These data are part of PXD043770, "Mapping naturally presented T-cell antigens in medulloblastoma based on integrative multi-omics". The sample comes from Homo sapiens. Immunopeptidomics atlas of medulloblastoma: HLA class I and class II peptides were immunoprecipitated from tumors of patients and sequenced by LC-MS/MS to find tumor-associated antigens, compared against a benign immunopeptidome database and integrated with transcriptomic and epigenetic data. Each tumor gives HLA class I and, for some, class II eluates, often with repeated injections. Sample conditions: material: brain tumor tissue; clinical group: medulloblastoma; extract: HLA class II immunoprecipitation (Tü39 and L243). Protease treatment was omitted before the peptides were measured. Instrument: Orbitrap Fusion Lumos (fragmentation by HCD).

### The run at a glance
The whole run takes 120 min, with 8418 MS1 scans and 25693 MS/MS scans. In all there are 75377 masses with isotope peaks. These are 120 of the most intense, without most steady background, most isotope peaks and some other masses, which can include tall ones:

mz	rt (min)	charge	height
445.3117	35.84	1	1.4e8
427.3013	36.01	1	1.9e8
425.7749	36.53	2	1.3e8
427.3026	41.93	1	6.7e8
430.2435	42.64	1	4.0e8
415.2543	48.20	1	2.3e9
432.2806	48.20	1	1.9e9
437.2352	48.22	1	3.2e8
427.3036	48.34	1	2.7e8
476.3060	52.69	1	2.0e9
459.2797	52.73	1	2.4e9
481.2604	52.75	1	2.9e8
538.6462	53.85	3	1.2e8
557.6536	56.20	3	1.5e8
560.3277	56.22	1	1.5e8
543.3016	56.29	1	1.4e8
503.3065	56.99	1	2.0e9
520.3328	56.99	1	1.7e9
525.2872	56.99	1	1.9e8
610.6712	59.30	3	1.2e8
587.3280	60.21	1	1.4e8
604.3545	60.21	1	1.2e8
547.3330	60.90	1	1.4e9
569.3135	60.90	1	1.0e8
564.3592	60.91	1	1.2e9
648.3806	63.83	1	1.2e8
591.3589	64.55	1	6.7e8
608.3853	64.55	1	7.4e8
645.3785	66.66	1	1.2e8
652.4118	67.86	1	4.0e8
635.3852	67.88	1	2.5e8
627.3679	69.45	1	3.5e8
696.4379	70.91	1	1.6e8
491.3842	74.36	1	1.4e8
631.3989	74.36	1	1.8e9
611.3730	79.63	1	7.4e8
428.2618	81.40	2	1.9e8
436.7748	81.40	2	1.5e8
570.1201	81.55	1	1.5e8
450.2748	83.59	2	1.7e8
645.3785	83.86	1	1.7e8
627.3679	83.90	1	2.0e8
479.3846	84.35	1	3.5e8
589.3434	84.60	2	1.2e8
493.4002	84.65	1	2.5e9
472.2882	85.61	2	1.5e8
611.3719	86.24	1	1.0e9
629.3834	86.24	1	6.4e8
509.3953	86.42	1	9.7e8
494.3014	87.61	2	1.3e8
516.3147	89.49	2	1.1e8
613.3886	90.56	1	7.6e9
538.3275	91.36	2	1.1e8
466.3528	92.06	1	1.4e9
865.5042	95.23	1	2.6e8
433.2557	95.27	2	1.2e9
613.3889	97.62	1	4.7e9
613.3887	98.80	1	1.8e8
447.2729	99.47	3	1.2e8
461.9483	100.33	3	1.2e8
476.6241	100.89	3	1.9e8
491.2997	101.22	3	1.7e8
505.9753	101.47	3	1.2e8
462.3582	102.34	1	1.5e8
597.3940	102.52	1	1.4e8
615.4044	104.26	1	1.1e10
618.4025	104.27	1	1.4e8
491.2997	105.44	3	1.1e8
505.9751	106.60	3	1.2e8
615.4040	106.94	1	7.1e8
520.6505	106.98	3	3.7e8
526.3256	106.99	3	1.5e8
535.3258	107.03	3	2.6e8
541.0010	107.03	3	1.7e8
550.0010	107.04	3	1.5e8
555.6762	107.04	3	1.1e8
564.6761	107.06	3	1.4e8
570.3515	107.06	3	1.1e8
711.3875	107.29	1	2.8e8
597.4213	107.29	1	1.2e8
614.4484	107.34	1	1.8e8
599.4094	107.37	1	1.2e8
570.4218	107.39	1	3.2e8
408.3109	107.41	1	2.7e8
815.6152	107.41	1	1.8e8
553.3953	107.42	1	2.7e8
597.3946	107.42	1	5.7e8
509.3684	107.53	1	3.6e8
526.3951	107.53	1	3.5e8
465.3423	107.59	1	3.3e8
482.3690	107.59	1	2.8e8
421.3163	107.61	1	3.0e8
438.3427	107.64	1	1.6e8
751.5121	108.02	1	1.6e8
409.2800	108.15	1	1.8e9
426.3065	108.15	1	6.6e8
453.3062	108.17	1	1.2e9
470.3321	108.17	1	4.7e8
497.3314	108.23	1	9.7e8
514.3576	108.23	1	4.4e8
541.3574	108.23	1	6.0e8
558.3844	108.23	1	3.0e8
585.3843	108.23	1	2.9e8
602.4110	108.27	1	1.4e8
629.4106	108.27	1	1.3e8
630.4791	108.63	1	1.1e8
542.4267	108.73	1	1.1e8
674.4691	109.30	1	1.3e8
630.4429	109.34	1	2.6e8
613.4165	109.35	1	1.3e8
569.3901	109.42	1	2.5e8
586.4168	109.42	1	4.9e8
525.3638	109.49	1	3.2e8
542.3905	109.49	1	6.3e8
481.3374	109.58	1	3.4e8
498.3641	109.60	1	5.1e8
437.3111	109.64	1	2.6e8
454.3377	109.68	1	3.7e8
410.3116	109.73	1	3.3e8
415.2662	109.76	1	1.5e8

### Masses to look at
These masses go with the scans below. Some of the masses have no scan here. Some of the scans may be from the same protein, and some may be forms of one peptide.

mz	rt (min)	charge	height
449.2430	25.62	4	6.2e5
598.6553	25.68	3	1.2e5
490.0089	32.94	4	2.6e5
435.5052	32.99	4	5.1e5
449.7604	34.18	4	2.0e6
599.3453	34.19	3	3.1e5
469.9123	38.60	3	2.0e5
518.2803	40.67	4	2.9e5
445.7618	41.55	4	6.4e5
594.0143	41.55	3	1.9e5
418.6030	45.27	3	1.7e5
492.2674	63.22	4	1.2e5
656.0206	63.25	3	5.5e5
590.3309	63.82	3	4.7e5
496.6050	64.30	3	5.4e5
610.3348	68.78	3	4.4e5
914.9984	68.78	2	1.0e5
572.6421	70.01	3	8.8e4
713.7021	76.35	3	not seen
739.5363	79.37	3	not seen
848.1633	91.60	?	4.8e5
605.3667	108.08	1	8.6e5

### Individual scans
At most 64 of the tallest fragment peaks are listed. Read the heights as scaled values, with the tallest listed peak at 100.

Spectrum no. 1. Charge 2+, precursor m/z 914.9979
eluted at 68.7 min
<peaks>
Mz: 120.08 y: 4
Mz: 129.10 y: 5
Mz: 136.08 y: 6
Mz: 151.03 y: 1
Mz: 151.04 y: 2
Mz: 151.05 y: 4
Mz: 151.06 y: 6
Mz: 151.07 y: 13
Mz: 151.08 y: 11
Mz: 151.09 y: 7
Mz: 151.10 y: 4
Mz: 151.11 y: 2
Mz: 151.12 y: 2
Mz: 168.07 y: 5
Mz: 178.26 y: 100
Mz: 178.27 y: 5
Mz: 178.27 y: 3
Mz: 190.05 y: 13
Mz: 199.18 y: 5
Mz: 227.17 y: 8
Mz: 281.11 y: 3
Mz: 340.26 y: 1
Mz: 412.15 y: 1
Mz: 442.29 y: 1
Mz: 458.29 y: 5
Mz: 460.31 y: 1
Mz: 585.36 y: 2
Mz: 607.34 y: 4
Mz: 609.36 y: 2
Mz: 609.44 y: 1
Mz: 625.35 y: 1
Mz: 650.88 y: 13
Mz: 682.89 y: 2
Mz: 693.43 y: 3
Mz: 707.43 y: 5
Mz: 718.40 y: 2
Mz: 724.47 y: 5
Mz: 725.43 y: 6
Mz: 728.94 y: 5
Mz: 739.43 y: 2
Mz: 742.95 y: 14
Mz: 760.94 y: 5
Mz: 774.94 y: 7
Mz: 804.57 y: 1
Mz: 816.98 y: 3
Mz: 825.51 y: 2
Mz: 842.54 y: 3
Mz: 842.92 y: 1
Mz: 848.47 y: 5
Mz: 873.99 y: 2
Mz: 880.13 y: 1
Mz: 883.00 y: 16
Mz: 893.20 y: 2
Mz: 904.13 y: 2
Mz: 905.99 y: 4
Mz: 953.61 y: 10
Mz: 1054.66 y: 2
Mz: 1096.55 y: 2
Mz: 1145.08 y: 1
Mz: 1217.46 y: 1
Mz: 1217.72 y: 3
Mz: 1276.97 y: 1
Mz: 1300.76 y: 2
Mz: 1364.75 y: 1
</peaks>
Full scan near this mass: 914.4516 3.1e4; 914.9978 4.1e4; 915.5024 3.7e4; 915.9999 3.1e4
Call: LLILRDTKTYM[Oxidation]LAFD
P(correct): 0.99
Labelled peaks: 281.11 = y2, 227.17 = b2, 340.26 = b3, 609.44 = b5, 724.47 = b6, 825.51 = b7, 953.61 = b8, 1054.66 = b9, 1217.72 = b10, 609.36 = b10(2+), 1364.75 = b11, 682.89 = b11(2+), 739.43 = b12(2+), 774.94 = b13(2+), 848.47 = b14(2+), 1300.76 = b11-CH4SO, 199.18 = a2, 883.00 = precursor-CH4SO(2+), 905.99 = precursor-H2O(2+), 412.15 = int. TYM[Oxidation], 120.08 = F immonium, 136.08 = Y immonium

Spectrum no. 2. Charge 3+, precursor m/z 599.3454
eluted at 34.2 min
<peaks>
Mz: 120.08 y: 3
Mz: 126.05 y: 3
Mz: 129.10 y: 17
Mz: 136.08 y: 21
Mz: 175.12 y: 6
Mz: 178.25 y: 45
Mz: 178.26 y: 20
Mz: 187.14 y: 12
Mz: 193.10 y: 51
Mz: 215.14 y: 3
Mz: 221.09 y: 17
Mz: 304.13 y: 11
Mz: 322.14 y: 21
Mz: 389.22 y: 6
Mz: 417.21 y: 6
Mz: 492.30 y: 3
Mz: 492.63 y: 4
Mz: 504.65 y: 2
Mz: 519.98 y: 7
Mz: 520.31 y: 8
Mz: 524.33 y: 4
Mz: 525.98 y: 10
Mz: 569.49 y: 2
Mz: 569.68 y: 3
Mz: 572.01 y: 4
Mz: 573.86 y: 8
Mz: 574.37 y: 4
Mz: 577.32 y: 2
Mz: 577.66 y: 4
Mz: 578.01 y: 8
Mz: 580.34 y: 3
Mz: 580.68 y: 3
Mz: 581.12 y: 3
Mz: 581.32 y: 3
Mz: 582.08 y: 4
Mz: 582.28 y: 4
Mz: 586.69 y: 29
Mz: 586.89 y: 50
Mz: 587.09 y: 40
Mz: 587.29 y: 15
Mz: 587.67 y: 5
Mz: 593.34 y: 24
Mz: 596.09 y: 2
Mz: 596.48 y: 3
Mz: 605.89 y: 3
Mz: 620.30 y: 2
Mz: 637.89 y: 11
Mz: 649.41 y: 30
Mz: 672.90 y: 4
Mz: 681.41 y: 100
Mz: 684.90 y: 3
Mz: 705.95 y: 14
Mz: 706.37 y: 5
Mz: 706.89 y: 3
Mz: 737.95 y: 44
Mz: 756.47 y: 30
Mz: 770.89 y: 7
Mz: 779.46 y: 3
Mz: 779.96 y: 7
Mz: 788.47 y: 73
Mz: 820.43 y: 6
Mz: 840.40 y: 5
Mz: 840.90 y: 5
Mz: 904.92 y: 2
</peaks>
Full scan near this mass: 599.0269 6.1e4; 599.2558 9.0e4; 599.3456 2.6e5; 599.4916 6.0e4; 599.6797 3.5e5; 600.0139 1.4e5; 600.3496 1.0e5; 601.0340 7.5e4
Call: GYTISQVRSM[Oxidation]KILKR
P(correct): 0.99
Labelled peaks: 175.12 = y1, 524.33 = y8(2+), 573.86 = y9(2+), 637.89 = y10(2+), 681.41 = y11(2+), 737.95 = y12(2+), 492.30 = y12(3+), 788.47 = y13(2+), 525.98 = y13(3+), 580.34 = y14(3+), 221.09 = b2, 322.14 = b3, 605.89 = y10-CH4SO(2+), 649.41 = y11-CH4SO(2+), 672.90 = y11-NH3(2+), 705.95 = y12-CH4SO(2+), 756.47 = y13-CH4SO(2+), 779.46 = y13-H2O(2+), 779.96 = y13-NH3(2+), 304.13 = b3-H2O, 417.21 = b4-H2O, 193.10 = a2, 578.01 = precursor-CH4SO(3+), 593.34 = precursor-H2O(3+), 187.14 = int. TI-CO, 215.14 = int. TI, 389.22 = int. M[Oxidation]KI, 136.08 = Y immonium, 492.63 = y12(3+) M+1

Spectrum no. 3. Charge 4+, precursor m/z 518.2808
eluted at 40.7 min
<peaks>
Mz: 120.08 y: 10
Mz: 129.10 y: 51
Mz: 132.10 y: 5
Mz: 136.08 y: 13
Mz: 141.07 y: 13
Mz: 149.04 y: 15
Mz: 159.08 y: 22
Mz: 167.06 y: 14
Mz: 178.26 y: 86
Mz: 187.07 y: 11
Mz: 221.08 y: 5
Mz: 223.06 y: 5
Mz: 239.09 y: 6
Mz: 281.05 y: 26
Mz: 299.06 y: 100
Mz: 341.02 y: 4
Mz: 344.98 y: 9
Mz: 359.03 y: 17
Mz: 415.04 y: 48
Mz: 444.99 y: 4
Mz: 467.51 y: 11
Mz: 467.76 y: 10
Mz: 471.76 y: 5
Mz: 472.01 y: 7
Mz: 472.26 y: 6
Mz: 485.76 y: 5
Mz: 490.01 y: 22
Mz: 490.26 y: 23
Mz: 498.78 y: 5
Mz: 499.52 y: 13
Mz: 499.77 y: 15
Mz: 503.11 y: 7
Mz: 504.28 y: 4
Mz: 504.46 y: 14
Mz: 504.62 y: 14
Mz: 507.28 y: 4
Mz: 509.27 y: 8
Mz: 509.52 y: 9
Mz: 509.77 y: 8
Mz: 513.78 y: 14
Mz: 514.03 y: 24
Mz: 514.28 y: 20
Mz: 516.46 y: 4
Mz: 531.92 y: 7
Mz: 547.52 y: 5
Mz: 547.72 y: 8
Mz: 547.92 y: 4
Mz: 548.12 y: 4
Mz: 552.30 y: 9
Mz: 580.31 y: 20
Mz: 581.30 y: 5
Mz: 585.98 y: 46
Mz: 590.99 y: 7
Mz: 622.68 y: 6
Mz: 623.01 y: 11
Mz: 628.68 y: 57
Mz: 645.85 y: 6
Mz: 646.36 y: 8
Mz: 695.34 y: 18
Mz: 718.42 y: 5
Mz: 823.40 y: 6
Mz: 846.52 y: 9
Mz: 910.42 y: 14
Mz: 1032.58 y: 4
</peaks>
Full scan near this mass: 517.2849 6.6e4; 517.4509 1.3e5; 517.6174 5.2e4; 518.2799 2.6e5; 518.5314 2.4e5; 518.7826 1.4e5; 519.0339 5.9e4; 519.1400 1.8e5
Call: GEKTFRTLVKSQDERYI
P(correct): 0.99
Labelled peaks: 132.10 = y1, 580.31 = y4, 695.34 = y5, 823.40 = y6, 910.42 = y7, 552.30 = y13(3+), 585.98 = y14(3+), 628.68 = y15(3+), 471.76 = y15(4+), 187.07 = b2, 1032.58 = b9, 159.08 = a2, 513.78 = precursor-H2O(4+), 514.03 = precursor-NH3(4+), 120.08 = F immonium, 136.08 = Y immonium, 472.01 = y15(4+) M+1, 472.26 = y15(4+) M+2, 514.28 = precursor-NH3(4+) M+1

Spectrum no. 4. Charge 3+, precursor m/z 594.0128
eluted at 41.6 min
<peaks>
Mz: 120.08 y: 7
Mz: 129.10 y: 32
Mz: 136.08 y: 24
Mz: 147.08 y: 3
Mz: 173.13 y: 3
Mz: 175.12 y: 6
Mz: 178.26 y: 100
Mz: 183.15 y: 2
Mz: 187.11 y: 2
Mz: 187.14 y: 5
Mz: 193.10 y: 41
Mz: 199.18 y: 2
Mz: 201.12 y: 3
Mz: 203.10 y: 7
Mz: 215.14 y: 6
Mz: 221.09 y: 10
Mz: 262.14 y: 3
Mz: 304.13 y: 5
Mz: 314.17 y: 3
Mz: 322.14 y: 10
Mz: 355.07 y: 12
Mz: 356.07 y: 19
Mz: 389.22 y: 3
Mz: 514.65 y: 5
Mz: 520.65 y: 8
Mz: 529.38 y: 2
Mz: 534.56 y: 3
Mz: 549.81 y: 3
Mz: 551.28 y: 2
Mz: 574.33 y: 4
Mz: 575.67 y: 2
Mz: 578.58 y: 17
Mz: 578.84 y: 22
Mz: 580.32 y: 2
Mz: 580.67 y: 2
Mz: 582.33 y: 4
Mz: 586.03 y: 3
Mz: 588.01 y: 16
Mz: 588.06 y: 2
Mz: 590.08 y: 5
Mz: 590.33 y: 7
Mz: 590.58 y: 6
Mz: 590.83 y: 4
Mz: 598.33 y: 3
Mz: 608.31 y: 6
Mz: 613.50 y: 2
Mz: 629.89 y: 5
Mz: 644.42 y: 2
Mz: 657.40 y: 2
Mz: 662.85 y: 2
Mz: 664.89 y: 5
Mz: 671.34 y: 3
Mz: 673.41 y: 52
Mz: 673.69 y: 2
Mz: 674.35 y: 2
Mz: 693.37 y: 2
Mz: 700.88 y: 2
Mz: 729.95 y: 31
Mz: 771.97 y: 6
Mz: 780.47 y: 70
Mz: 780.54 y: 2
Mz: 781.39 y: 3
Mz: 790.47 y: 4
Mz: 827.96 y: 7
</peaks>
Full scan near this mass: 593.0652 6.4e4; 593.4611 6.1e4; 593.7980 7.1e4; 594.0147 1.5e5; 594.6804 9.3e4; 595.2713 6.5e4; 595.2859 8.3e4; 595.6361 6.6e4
Compared with scan 2, the neutral mass is about 16.00 Da lighter. Shared peaks include scan 2's b2, b3 and y1. Moved by the same mass, divided by the ion's charge: scan 2's y10(2+) to 629.89, y11(2+) to 673.41, y12(2+) to 729.95, y13(2+) to 780.47, y13(3+) to 520.65.
Call: GYTISQVRSMKILKR
P(correct): 0.90
Labelled peaks: 175.12 = y1, 529.38 = y4, 629.89 = y10(2+), 673.41 = y11(2+), 729.95 = y12(2+), 780.47 = y13(2+), 520.65 = y13(3+), 221.09 = b2, 322.14 = b3, 664.89 = y11-NH3(2+), 771.97 = y13-NH3(2+), 304.13 = b3-H2O, 674.35 = b12-NH3(2+), 193.10 = a2, 588.01 = precursor-H2O(3+), 173.13 = int. IS-CO, 187.14 = int. TI-CO, 201.12 = int. IS, 215.14 = int. TI, 136.08 = Y immonium

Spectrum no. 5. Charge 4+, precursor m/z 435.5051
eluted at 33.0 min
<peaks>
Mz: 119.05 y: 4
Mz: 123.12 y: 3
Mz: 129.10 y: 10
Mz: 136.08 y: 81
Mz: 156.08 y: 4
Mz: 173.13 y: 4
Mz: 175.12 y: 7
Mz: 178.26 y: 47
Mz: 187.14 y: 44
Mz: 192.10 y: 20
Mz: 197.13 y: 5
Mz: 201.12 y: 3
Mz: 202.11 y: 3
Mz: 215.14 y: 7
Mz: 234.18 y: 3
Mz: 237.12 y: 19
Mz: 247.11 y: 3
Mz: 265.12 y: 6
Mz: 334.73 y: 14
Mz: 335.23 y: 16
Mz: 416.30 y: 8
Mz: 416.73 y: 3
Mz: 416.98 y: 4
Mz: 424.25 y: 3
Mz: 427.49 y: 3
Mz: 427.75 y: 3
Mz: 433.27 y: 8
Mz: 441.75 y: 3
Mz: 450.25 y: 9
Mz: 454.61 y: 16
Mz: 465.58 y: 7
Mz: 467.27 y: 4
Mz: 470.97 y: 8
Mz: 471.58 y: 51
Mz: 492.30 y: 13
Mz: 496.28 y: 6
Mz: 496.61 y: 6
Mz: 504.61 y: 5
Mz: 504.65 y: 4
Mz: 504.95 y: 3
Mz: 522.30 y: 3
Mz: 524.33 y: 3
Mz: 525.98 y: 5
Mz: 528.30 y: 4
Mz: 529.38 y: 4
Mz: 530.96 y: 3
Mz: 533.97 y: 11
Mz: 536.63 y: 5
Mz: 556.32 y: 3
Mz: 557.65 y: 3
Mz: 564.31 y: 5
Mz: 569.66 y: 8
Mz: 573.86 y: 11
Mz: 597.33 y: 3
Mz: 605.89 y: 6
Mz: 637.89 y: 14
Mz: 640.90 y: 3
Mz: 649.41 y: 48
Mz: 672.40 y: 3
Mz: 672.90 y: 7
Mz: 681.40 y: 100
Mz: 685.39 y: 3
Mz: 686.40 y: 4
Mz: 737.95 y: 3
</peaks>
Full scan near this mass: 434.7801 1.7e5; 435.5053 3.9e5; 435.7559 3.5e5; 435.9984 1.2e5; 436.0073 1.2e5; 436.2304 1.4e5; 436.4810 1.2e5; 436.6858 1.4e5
Relative to scan 2, this peptide measures about 57.02 Da lighter. Recurring here: that scan's y1, y8(2+), y9(2+), y10(2+), y11(2+), y12(2+), y12(3+) and y13(3+). Moved by the same mass: that scan's b3 to 265.12 (b2 here).
Call: YTISQVRSM[Oxidation]KILKR
P(correct): 0.99
Labelled peaks: 175.12 = y1, 416.30 = y3, 529.38 = y4, 524.33 = y8(2+), 573.86 = y9(2+), 637.89 = y10(2+), 681.40 = y11(2+), 454.61 = y11(3+), 737.95 = y12(2+), 492.30 = y12(3+), 525.98 = y13(3+), 265.12 = b2, 522.30 = b13(3+), 605.89 = y10-CH4SO(2+), 649.41 = y11-CH4SO(2+), 672.40 = y11-H2O(2+), 672.90 = y11-NH3(2+), 247.11 = b2-H2O, 237.12 = a2, 173.13 = int. IS-CO, 187.14 = int. TI-CO, 197.13 = int. TI-H2O, 201.12 = int. IS, 215.14 = int. TI, 136.08 = Y immonium

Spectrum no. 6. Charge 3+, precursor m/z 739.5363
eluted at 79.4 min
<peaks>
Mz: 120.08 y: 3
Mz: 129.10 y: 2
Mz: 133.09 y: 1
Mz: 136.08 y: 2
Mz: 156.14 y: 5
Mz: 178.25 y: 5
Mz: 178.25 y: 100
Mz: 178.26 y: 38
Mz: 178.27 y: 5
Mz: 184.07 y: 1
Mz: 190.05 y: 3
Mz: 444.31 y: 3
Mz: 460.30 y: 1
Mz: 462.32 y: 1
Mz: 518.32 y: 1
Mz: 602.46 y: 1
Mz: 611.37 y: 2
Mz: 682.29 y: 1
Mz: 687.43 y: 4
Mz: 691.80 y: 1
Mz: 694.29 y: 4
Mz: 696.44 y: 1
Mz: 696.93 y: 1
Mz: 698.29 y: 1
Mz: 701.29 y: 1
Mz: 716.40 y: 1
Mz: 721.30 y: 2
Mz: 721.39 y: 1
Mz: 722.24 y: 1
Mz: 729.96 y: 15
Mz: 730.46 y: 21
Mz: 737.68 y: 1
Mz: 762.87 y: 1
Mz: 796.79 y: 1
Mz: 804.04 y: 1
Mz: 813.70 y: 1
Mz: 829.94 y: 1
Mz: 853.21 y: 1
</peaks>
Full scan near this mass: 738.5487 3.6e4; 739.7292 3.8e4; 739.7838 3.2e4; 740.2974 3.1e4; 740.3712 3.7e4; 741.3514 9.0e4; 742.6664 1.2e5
Call: none found

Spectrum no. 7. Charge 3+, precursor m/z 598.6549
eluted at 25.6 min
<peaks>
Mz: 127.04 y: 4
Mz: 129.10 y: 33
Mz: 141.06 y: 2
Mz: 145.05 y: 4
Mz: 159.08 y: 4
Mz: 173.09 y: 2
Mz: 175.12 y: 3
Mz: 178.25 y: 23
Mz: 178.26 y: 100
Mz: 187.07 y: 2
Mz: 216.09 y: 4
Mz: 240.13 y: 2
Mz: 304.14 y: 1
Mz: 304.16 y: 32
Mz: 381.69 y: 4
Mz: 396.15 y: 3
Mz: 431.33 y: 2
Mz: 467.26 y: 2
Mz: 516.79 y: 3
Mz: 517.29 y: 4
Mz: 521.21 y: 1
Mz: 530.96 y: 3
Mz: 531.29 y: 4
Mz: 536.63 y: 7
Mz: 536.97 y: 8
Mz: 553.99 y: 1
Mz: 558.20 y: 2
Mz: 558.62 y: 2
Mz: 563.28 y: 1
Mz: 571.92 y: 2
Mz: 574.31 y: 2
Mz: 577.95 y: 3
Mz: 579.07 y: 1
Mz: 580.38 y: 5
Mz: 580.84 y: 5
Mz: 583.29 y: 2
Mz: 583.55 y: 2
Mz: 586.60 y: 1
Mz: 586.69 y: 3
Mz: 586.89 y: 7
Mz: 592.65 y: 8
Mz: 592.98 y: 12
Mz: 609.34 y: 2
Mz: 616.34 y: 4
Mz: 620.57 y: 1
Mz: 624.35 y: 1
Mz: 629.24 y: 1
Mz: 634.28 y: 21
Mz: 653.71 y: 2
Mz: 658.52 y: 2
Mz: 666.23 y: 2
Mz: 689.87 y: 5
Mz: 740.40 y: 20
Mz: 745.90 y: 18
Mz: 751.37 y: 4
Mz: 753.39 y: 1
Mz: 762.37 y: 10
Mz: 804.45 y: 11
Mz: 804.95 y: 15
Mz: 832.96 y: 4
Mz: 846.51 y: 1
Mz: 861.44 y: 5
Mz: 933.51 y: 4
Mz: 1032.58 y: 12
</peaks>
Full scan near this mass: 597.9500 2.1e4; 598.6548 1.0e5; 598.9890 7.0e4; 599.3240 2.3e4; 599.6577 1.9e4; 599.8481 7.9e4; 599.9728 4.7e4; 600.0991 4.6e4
Relative to scan 3, this peptide measures about 276.15 Da lighter. The peaks in common include scan 3's b2 and b9. Moved by the same mass, divided by the ion's charge: that scan's y4 to 304.16 (y2 here), y7 to 634.28 (y5 here), y15(3+) to 536.63 (y13(3+) here).
Call: GEKTFRTLVKSQDER
P(correct): 0.99
Labelled peaks: 175.12 = y1, 304.16 = y2, 634.28 = y5, 762.37 = y6, 381.69 = y6(2+), 861.44 = y7, 616.34 = y10(2+), 689.87 = y11(2+), 740.40 = y12(2+), 804.45 = y13(2+), 536.63 = y13(3+), 187.07 = b2, 563.28 = b5, 933.51 = b8, 467.26 = b8(2+), 1032.58 = b9, 516.79 = b9(2+), 580.84 = b10(2+), 624.35 = b11(2+), 745.90 = b13(2+), 159.08 = a2, 592.65 = precursor-H2O(3+), 592.98 = precursor-NH3(3+), 517.29 = b9(2+) M+1, 536.97 = y13(3+) M+1, 804.95 = y13(2+) M+1

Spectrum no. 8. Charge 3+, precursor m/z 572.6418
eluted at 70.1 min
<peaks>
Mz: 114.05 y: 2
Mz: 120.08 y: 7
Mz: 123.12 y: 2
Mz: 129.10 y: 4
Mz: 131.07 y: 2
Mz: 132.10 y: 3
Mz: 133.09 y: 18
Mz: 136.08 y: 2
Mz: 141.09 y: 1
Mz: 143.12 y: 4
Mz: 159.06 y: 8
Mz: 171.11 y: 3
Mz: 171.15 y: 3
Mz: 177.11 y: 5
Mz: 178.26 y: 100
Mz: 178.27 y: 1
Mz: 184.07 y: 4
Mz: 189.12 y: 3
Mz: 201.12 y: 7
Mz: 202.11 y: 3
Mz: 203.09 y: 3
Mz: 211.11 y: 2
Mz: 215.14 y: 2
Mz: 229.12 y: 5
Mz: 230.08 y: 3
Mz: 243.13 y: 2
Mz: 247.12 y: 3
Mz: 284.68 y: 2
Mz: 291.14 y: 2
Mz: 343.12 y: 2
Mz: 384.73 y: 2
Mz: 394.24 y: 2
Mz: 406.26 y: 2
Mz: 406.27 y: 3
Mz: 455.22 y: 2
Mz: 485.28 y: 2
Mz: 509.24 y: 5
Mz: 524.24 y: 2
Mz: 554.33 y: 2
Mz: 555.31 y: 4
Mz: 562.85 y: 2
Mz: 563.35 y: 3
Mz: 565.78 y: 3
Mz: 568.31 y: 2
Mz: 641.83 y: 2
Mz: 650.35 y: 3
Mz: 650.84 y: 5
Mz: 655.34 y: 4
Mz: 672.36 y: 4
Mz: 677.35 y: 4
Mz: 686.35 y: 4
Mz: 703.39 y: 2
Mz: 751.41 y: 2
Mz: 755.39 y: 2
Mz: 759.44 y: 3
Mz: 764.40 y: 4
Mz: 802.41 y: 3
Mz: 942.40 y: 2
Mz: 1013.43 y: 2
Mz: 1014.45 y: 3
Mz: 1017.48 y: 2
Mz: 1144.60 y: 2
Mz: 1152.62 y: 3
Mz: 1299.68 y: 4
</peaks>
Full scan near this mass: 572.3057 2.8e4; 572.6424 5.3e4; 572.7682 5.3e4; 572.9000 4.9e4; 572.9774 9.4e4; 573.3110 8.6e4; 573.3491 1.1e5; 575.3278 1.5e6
Call: EVFDNKFHIIGAVGIG
P(correct): 0.90
Labelled peaks: 189.12 = y2, 229.12 = b2, 1017.48 = b8, 509.24 = b8(2+), 565.78 = b9(2+), 650.84 = b11(2+), 686.35 = b12(2+), 764.40 = b14(2+), 171.11 = y2-H2O, 211.11 = b2-H2O, 641.83 = b11-H2O(2+), 677.35 = b12-H2O(2+), 755.39 = b14-H2O(2+), 201.12 = a2, 120.08 = F immonium

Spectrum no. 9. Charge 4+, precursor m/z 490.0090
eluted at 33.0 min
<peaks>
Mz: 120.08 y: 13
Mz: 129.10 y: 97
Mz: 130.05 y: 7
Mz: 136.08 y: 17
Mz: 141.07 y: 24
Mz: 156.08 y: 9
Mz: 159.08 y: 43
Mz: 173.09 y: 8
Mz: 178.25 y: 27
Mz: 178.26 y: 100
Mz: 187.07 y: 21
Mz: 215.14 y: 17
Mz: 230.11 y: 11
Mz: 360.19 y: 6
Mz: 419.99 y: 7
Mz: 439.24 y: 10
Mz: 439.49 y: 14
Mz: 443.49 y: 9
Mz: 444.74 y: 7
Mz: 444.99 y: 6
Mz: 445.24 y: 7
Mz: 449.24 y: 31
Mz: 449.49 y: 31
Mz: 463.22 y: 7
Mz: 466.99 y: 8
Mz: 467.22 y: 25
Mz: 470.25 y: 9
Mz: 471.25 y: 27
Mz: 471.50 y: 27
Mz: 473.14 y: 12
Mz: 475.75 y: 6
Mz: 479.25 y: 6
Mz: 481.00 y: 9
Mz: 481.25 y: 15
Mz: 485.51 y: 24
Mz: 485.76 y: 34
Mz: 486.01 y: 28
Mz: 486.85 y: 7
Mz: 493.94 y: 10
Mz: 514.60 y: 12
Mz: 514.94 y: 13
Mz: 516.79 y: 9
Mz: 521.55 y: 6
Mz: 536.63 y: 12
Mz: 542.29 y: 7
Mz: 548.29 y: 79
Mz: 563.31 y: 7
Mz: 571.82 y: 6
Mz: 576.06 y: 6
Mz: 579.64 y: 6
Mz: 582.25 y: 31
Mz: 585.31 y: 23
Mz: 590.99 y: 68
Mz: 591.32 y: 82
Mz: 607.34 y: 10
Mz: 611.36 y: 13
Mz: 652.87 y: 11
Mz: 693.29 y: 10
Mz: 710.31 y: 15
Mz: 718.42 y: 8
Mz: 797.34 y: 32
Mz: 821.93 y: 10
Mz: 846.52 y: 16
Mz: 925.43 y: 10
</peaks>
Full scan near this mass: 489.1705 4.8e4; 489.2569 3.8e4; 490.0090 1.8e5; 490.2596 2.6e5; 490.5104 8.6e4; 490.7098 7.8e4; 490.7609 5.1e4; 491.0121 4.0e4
Compared with scan 3, the neutral mass is about 113.09 Da lighter. The peaks in common include that scan's b2. Shifted by that mass, divided by the ion's charge: that scan's y4 to 467.22 (y3 here), y5 to 582.25 (y4 here), y6 to 710.31 (y5 here), y7 to 797.34 (y6 here), y13(3+) to 514.60 (y12(3+) here).
Call: GEKTFRTLVKSQDERY
P(correct): 0.99
Labelled peaks: 467.22 = y3, 582.25 = y4, 710.31 = y5, 797.34 = y6, 925.43 = y7, 463.22 = y7(2+), 514.60 = y12(3+), 821.93 = y13(2+), 548.29 = y13(3+), 590.99 = y14(3+), 443.49 = y14(4+), 475.75 = y15(4+), 187.07 = b2, 360.19 = b6(2+), 516.79 = b9(2+), 693.29 = y5-NH3, 159.08 = a2, 485.51 = precursor-H2O(4+), 485.76 = precursor-NH3(4+), 120.08 = F immonium, 136.08 = Y immonium, 486.01 = precursor-NH3(4+) M+1, 514.94 = y12(3+) M+1, 591.32 = y14(3+) M+1

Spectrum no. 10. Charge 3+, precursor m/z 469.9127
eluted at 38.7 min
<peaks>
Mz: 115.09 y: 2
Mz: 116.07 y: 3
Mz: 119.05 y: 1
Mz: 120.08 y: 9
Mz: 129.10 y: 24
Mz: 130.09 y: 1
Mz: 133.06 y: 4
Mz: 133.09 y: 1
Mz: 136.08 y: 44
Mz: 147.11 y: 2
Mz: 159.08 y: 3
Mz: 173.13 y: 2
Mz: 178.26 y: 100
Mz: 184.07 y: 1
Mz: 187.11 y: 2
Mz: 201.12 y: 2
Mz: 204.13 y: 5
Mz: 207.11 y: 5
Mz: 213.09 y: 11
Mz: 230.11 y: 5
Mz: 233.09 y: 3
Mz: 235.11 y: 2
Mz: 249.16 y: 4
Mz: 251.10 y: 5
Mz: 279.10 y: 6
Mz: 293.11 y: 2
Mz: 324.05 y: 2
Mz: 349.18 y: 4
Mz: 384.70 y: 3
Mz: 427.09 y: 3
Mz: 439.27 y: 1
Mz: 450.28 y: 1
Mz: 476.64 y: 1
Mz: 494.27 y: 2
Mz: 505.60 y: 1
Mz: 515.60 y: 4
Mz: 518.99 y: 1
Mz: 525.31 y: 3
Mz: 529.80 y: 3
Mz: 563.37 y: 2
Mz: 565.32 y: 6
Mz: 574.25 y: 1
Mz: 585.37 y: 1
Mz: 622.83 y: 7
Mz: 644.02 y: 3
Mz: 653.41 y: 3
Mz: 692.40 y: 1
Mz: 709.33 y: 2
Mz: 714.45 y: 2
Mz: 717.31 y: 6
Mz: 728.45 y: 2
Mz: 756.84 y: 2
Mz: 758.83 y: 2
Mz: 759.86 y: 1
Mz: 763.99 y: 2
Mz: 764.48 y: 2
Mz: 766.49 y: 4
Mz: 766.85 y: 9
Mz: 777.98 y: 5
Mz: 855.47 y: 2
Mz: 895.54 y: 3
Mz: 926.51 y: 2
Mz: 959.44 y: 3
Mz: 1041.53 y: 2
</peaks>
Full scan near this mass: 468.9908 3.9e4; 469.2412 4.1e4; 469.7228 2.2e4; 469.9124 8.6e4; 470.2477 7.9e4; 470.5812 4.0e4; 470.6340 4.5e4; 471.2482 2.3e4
Call: YDAYELKHALKG
P(correct): 0.99
Labelled peaks: 204.13 = y2, 525.31 = y5, 653.41 = y6, 766.49 = y7, 895.54 = y8, 529.80 = y9(2+), 565.32 = y10(2+), 622.83 = y11(2+), 279.10 = b2, 187.11 = y2-NH3, 439.27 = y8-H2O(2+), 251.10 = a2, 450.28 = int. LKHA, 136.08 = Y immonium

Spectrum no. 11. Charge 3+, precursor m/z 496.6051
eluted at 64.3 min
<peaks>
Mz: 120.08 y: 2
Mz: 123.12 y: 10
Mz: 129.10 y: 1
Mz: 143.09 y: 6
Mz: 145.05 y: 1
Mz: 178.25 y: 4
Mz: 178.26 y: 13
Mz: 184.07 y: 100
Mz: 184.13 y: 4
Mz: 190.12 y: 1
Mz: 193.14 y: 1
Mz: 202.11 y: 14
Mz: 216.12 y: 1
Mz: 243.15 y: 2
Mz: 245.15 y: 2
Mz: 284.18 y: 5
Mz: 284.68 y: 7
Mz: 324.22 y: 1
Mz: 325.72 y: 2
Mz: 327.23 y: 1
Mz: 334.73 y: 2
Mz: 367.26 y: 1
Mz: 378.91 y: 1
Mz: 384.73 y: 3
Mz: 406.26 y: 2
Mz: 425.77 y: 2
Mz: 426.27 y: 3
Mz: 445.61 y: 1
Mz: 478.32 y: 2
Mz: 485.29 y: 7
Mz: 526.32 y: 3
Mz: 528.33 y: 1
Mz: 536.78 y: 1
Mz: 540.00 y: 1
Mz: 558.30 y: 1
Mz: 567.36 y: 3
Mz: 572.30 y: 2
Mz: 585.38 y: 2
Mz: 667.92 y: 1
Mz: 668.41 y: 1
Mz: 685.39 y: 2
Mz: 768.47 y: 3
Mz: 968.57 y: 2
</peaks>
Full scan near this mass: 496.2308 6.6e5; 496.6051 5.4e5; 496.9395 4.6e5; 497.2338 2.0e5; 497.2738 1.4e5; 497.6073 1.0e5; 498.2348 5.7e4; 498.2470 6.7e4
Call: FDNKFHIIGAVGIG
P(correct): 0.60
Labelled peaks: 536.78 = b9(2+), 572.30 = b10(2+), 120.08 = F immonium

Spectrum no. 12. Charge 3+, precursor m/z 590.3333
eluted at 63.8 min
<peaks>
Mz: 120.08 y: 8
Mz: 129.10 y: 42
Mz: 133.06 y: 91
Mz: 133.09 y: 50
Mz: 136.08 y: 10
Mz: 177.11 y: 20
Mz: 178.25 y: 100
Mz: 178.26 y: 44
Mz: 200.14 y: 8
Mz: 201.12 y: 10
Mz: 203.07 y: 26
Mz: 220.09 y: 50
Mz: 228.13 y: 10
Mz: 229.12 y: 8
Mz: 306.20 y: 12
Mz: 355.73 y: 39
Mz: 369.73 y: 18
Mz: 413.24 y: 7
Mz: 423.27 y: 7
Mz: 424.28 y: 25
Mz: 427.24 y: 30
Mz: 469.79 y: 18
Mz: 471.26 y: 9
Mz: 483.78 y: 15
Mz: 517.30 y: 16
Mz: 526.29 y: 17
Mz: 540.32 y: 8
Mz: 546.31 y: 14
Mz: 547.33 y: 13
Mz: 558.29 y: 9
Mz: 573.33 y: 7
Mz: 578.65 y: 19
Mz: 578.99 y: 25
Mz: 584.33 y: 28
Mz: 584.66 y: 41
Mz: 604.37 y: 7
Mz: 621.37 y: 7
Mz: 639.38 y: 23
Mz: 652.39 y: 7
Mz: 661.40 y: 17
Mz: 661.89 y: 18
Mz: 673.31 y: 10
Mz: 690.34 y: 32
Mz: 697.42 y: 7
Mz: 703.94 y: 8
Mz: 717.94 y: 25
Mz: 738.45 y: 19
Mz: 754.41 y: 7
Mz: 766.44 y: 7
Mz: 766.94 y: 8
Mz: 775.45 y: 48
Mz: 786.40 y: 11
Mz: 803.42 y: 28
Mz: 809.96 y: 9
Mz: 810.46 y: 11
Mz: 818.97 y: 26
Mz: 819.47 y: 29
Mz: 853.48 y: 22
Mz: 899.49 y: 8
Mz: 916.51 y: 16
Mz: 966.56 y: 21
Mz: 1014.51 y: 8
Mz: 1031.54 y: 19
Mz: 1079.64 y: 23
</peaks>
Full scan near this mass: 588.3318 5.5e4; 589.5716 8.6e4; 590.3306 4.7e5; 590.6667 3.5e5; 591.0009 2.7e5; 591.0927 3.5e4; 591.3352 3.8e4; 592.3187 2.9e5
Call: [Gln->pyro-Glu]-QTKGKIVDLLKNLDSN
P(correct): 0.99
Labelled peaks: 133.06 = y1, 220.09 = y2, 690.34 = y6, 803.42 = y7, 916.51 = y8, 1031.54 = y9, 526.29 = b5, 639.38 = b6, 738.45 = b7, 369.73 = b7(2+), 853.48 = b8, 427.24 = b8(2+), 966.56 = b9, 483.78 = b9(2+), 1079.64 = b10, 540.32 = b10(2+), 604.37 = b11(2+), 661.40 = b12(2+), 717.94 = b13(2+), 775.45 = b14(2+), 818.97 = b15(2+), 203.07 = y2-NH3, 673.31 = y6-NH3, 786.40 = y7-NH3, 899.49 = y8-NH3, 1014.51 = y9-NH3, 621.37 = b6-H2O, 652.39 = b12-H2O(2+), 766.44 = b14-H2O(2+), 766.94 = b14-NH3(2+), 809.96 = b15-H2O(2+), 810.46 = b15-NH3(2+), 584.33 = precursor-H2O(3+), 584.66 = precursor-NH3(3+), 200.14 = int. NL-CO, 201.12 = int. DL-CO, 228.13 = int. NL, 229.12 = int. DL, 471.26 = int. KNLD, 661.89 = b12(2+) M+1, 819.47 = b15(2+) M+1

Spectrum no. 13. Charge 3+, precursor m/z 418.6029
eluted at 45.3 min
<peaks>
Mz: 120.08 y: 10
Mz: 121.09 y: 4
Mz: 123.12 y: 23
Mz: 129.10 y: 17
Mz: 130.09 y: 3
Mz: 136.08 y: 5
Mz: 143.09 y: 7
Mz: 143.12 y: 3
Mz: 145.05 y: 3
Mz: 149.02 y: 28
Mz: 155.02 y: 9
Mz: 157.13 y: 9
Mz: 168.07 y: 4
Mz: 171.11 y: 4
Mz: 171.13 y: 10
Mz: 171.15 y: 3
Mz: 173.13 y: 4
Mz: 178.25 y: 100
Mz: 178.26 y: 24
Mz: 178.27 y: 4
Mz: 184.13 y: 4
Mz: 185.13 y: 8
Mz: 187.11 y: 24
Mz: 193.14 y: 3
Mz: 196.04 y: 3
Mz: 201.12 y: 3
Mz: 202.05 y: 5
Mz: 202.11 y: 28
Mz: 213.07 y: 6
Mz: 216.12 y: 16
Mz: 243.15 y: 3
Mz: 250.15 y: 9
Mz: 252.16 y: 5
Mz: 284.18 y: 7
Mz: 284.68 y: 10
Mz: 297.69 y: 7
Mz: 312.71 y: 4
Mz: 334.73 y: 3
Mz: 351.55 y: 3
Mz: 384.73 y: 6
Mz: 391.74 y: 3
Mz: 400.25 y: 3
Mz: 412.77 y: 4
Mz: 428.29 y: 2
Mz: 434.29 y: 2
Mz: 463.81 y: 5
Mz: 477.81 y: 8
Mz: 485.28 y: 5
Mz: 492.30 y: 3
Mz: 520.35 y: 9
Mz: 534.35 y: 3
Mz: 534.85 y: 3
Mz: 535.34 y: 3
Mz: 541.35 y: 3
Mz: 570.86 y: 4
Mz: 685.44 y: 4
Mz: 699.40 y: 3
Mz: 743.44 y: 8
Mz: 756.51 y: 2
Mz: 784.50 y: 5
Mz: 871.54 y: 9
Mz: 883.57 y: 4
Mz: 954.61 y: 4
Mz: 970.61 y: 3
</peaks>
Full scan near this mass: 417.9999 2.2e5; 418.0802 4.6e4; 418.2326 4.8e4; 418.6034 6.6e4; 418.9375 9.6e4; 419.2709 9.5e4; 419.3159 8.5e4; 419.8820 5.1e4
Call: LAVVKSIRSIPA
P(correct): 0.99
Labelled peaks: 187.11 = y2, 743.44 = y7, 871.54 = y8, 970.61 = y9, 535.34 = y10(2+), 570.86 = y11(2+), 185.13 = b2, 434.29 = b8(2+), 954.61 = b9, 477.81 = b9(2+), 534.35 = b10(2+), 157.13 = a2, 534.85 = b10(2+) M+1

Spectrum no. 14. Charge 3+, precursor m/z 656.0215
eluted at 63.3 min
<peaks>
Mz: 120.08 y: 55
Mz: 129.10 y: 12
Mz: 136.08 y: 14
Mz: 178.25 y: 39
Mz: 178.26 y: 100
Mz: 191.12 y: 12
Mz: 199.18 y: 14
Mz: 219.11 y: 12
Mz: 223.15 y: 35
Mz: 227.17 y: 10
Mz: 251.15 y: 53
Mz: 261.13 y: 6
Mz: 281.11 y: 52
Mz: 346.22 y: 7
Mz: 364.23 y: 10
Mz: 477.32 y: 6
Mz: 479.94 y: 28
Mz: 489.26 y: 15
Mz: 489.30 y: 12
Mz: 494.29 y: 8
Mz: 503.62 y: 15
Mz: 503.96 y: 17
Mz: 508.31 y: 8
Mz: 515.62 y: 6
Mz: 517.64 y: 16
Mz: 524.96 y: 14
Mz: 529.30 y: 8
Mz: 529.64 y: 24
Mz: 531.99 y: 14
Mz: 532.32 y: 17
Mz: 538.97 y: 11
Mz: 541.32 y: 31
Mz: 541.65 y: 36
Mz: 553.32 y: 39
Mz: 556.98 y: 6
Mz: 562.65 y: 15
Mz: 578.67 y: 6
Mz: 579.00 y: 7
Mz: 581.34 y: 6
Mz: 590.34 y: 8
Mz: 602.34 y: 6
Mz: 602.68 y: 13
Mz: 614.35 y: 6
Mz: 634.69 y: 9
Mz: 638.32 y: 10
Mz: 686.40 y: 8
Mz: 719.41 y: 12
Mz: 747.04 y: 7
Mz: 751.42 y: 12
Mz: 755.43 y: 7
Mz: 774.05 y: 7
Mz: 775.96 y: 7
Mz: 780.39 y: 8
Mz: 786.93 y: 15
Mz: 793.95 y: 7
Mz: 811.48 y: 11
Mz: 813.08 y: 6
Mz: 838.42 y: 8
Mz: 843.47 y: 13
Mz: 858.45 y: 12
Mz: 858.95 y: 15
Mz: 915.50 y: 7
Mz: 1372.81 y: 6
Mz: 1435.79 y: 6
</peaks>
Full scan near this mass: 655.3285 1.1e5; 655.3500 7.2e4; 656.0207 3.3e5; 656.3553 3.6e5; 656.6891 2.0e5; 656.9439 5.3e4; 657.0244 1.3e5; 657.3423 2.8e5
Compared with scan 1, this peptide measures about 137.06 Da heavier. The peaks in common include scan 1's y2. Shifted by that mass, divided by the ion's charge: scan 1's b2 to 364.23 (b3 here), b3 to 477.32 (b4 here), b11(2+) to 751.42 (b12(2+) here), b13(2+) to 843.47 (b14(2+) here).
Call: HLLILRDTKTYM[Oxidation]LAFD
P(correct): 0.90
Labelled peaks: 281.11 = y2, 858.45 = y14(2+), 251.15 = b2, 364.23 = b3, 477.32 = b4, 751.42 = b12(2+), 843.47 = b14(2+), 346.22 = b3-H2O, 223.15 = a2, 634.69 = precursor-CH4SO(3+), 120.08 = F immonium, 136.08 = Y immonium, 858.95 = y14(2+) M+1

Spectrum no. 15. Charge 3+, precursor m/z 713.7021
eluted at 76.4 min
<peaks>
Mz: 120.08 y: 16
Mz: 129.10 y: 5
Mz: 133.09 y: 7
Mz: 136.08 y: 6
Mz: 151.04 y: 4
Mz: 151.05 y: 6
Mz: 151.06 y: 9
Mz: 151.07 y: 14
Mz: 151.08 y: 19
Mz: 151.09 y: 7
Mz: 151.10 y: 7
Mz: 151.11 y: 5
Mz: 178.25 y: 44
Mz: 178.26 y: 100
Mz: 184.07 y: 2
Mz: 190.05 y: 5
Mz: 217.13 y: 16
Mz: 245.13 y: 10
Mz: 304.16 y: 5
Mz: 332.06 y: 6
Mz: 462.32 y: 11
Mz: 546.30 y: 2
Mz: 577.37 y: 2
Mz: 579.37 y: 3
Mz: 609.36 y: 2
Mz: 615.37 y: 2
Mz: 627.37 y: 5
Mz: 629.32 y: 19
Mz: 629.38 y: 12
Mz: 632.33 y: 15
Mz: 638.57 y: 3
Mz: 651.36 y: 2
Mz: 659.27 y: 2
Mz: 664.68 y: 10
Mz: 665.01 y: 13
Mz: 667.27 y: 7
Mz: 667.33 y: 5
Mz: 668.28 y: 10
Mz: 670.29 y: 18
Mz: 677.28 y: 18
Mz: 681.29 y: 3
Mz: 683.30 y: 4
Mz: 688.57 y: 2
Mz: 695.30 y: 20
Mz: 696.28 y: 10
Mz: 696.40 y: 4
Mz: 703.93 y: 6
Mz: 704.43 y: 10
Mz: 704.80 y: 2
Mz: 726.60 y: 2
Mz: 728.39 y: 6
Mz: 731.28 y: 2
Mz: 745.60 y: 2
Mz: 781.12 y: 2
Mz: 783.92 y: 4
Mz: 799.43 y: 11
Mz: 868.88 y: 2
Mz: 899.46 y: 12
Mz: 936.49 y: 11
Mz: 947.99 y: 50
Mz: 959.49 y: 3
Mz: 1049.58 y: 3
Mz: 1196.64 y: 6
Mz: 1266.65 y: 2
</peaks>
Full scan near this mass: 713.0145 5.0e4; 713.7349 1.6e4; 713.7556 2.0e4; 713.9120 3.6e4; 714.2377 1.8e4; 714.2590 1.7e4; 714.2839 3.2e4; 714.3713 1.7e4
Call: FPPPEEFVFIHAVPVEER
P(correct): 0.99
Labelled peaks: 304.16 = y2, 629.32 = y5, 728.39 = y6, 799.43 = y7, 936.49 = y8, 1049.58 = y9, 1196.64 = y10, 899.46 = y15(2+), 947.99 = y16(2+), 632.33 = y16(3+), 664.68 = y17(3+), 245.13 = b2, 217.13 = a2, 120.08 = F immonium, 665.01 = y17(3+) M+1

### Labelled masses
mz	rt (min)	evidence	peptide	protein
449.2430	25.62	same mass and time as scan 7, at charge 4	GEKTFRTLVKSQDER	CACNA2D1
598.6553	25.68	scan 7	GEKTFRTLVKSQDER	CACNA2D1
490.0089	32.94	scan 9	GEKTFRTLVKSQDERY	CACNA2D1
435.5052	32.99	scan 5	YTISQVRSM[Oxidation]KILKR	OLFML3
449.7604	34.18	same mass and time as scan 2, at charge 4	GYTISQVRSM[Oxidation]KILKR	OLFML3
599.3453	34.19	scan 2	GYTISQVRSM[Oxidation]KILKR	OLFML3
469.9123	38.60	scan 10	YDAYELKHALKG	ANXA5
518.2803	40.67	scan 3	GEKTFRTLVKSQDERYI	CACNA2D1
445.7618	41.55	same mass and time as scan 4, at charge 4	GYTISQVRSMKILKR	OLFML3
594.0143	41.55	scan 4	GYTISQVRSMKILKR	OLFML3
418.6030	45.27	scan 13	LAVVKSIRSIPA	ANXA5
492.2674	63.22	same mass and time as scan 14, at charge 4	HLLILRDTKTYM[Oxidation]LAFD	ORM1
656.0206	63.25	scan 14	HLLILRDTKTYM[Oxidation]LAFD	ORM1
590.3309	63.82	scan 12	[Gln->pyro-Glu]-QTKGKIVDLLKNLDSN	SERPINA5
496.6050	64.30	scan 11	FDNKFHIIGAVGIG (uncertain)	CD9, if the peptide is right
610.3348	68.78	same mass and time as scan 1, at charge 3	LLILRDTKTYM[Oxidation]LAFD	ORM1
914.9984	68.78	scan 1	LLILRDTKTYM[Oxidation]LAFD	ORM1
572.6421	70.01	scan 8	EVFDNKFHIIGAVGIG	CD9
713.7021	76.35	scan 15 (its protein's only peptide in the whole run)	FPPPEEFVFIHAVPVEER	HNRNPUL2 (rests on one peptide)
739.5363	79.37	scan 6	unknown	-
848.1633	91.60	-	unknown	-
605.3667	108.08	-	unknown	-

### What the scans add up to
- Scans 1 and 14: 2 peptides of Alpha-1-acid glycoprotein 1 (ORM1, P02763). These scans cover residues 118-133 of its 201 residues.
- Scans 2, 4 and 5: 2 peptides of Olfactomedin-like protein 3 (OLFML3, Q9NRN5). These scans cover residues 136-150 of its 406 residues.
- Scans 3, 7 and 9: 3 peptides of Voltage-dependent calcium channel subunit alpha-2/delta-1 (CACNA2D1, P54289). These scans cover residues 584-600 of its 1103 residues.
- Scans 10 and 13: 2 peptides of Annexin A5 (ANXA5, P08758). These scans cover residues 91-102 and 238-249 of its 320 residues.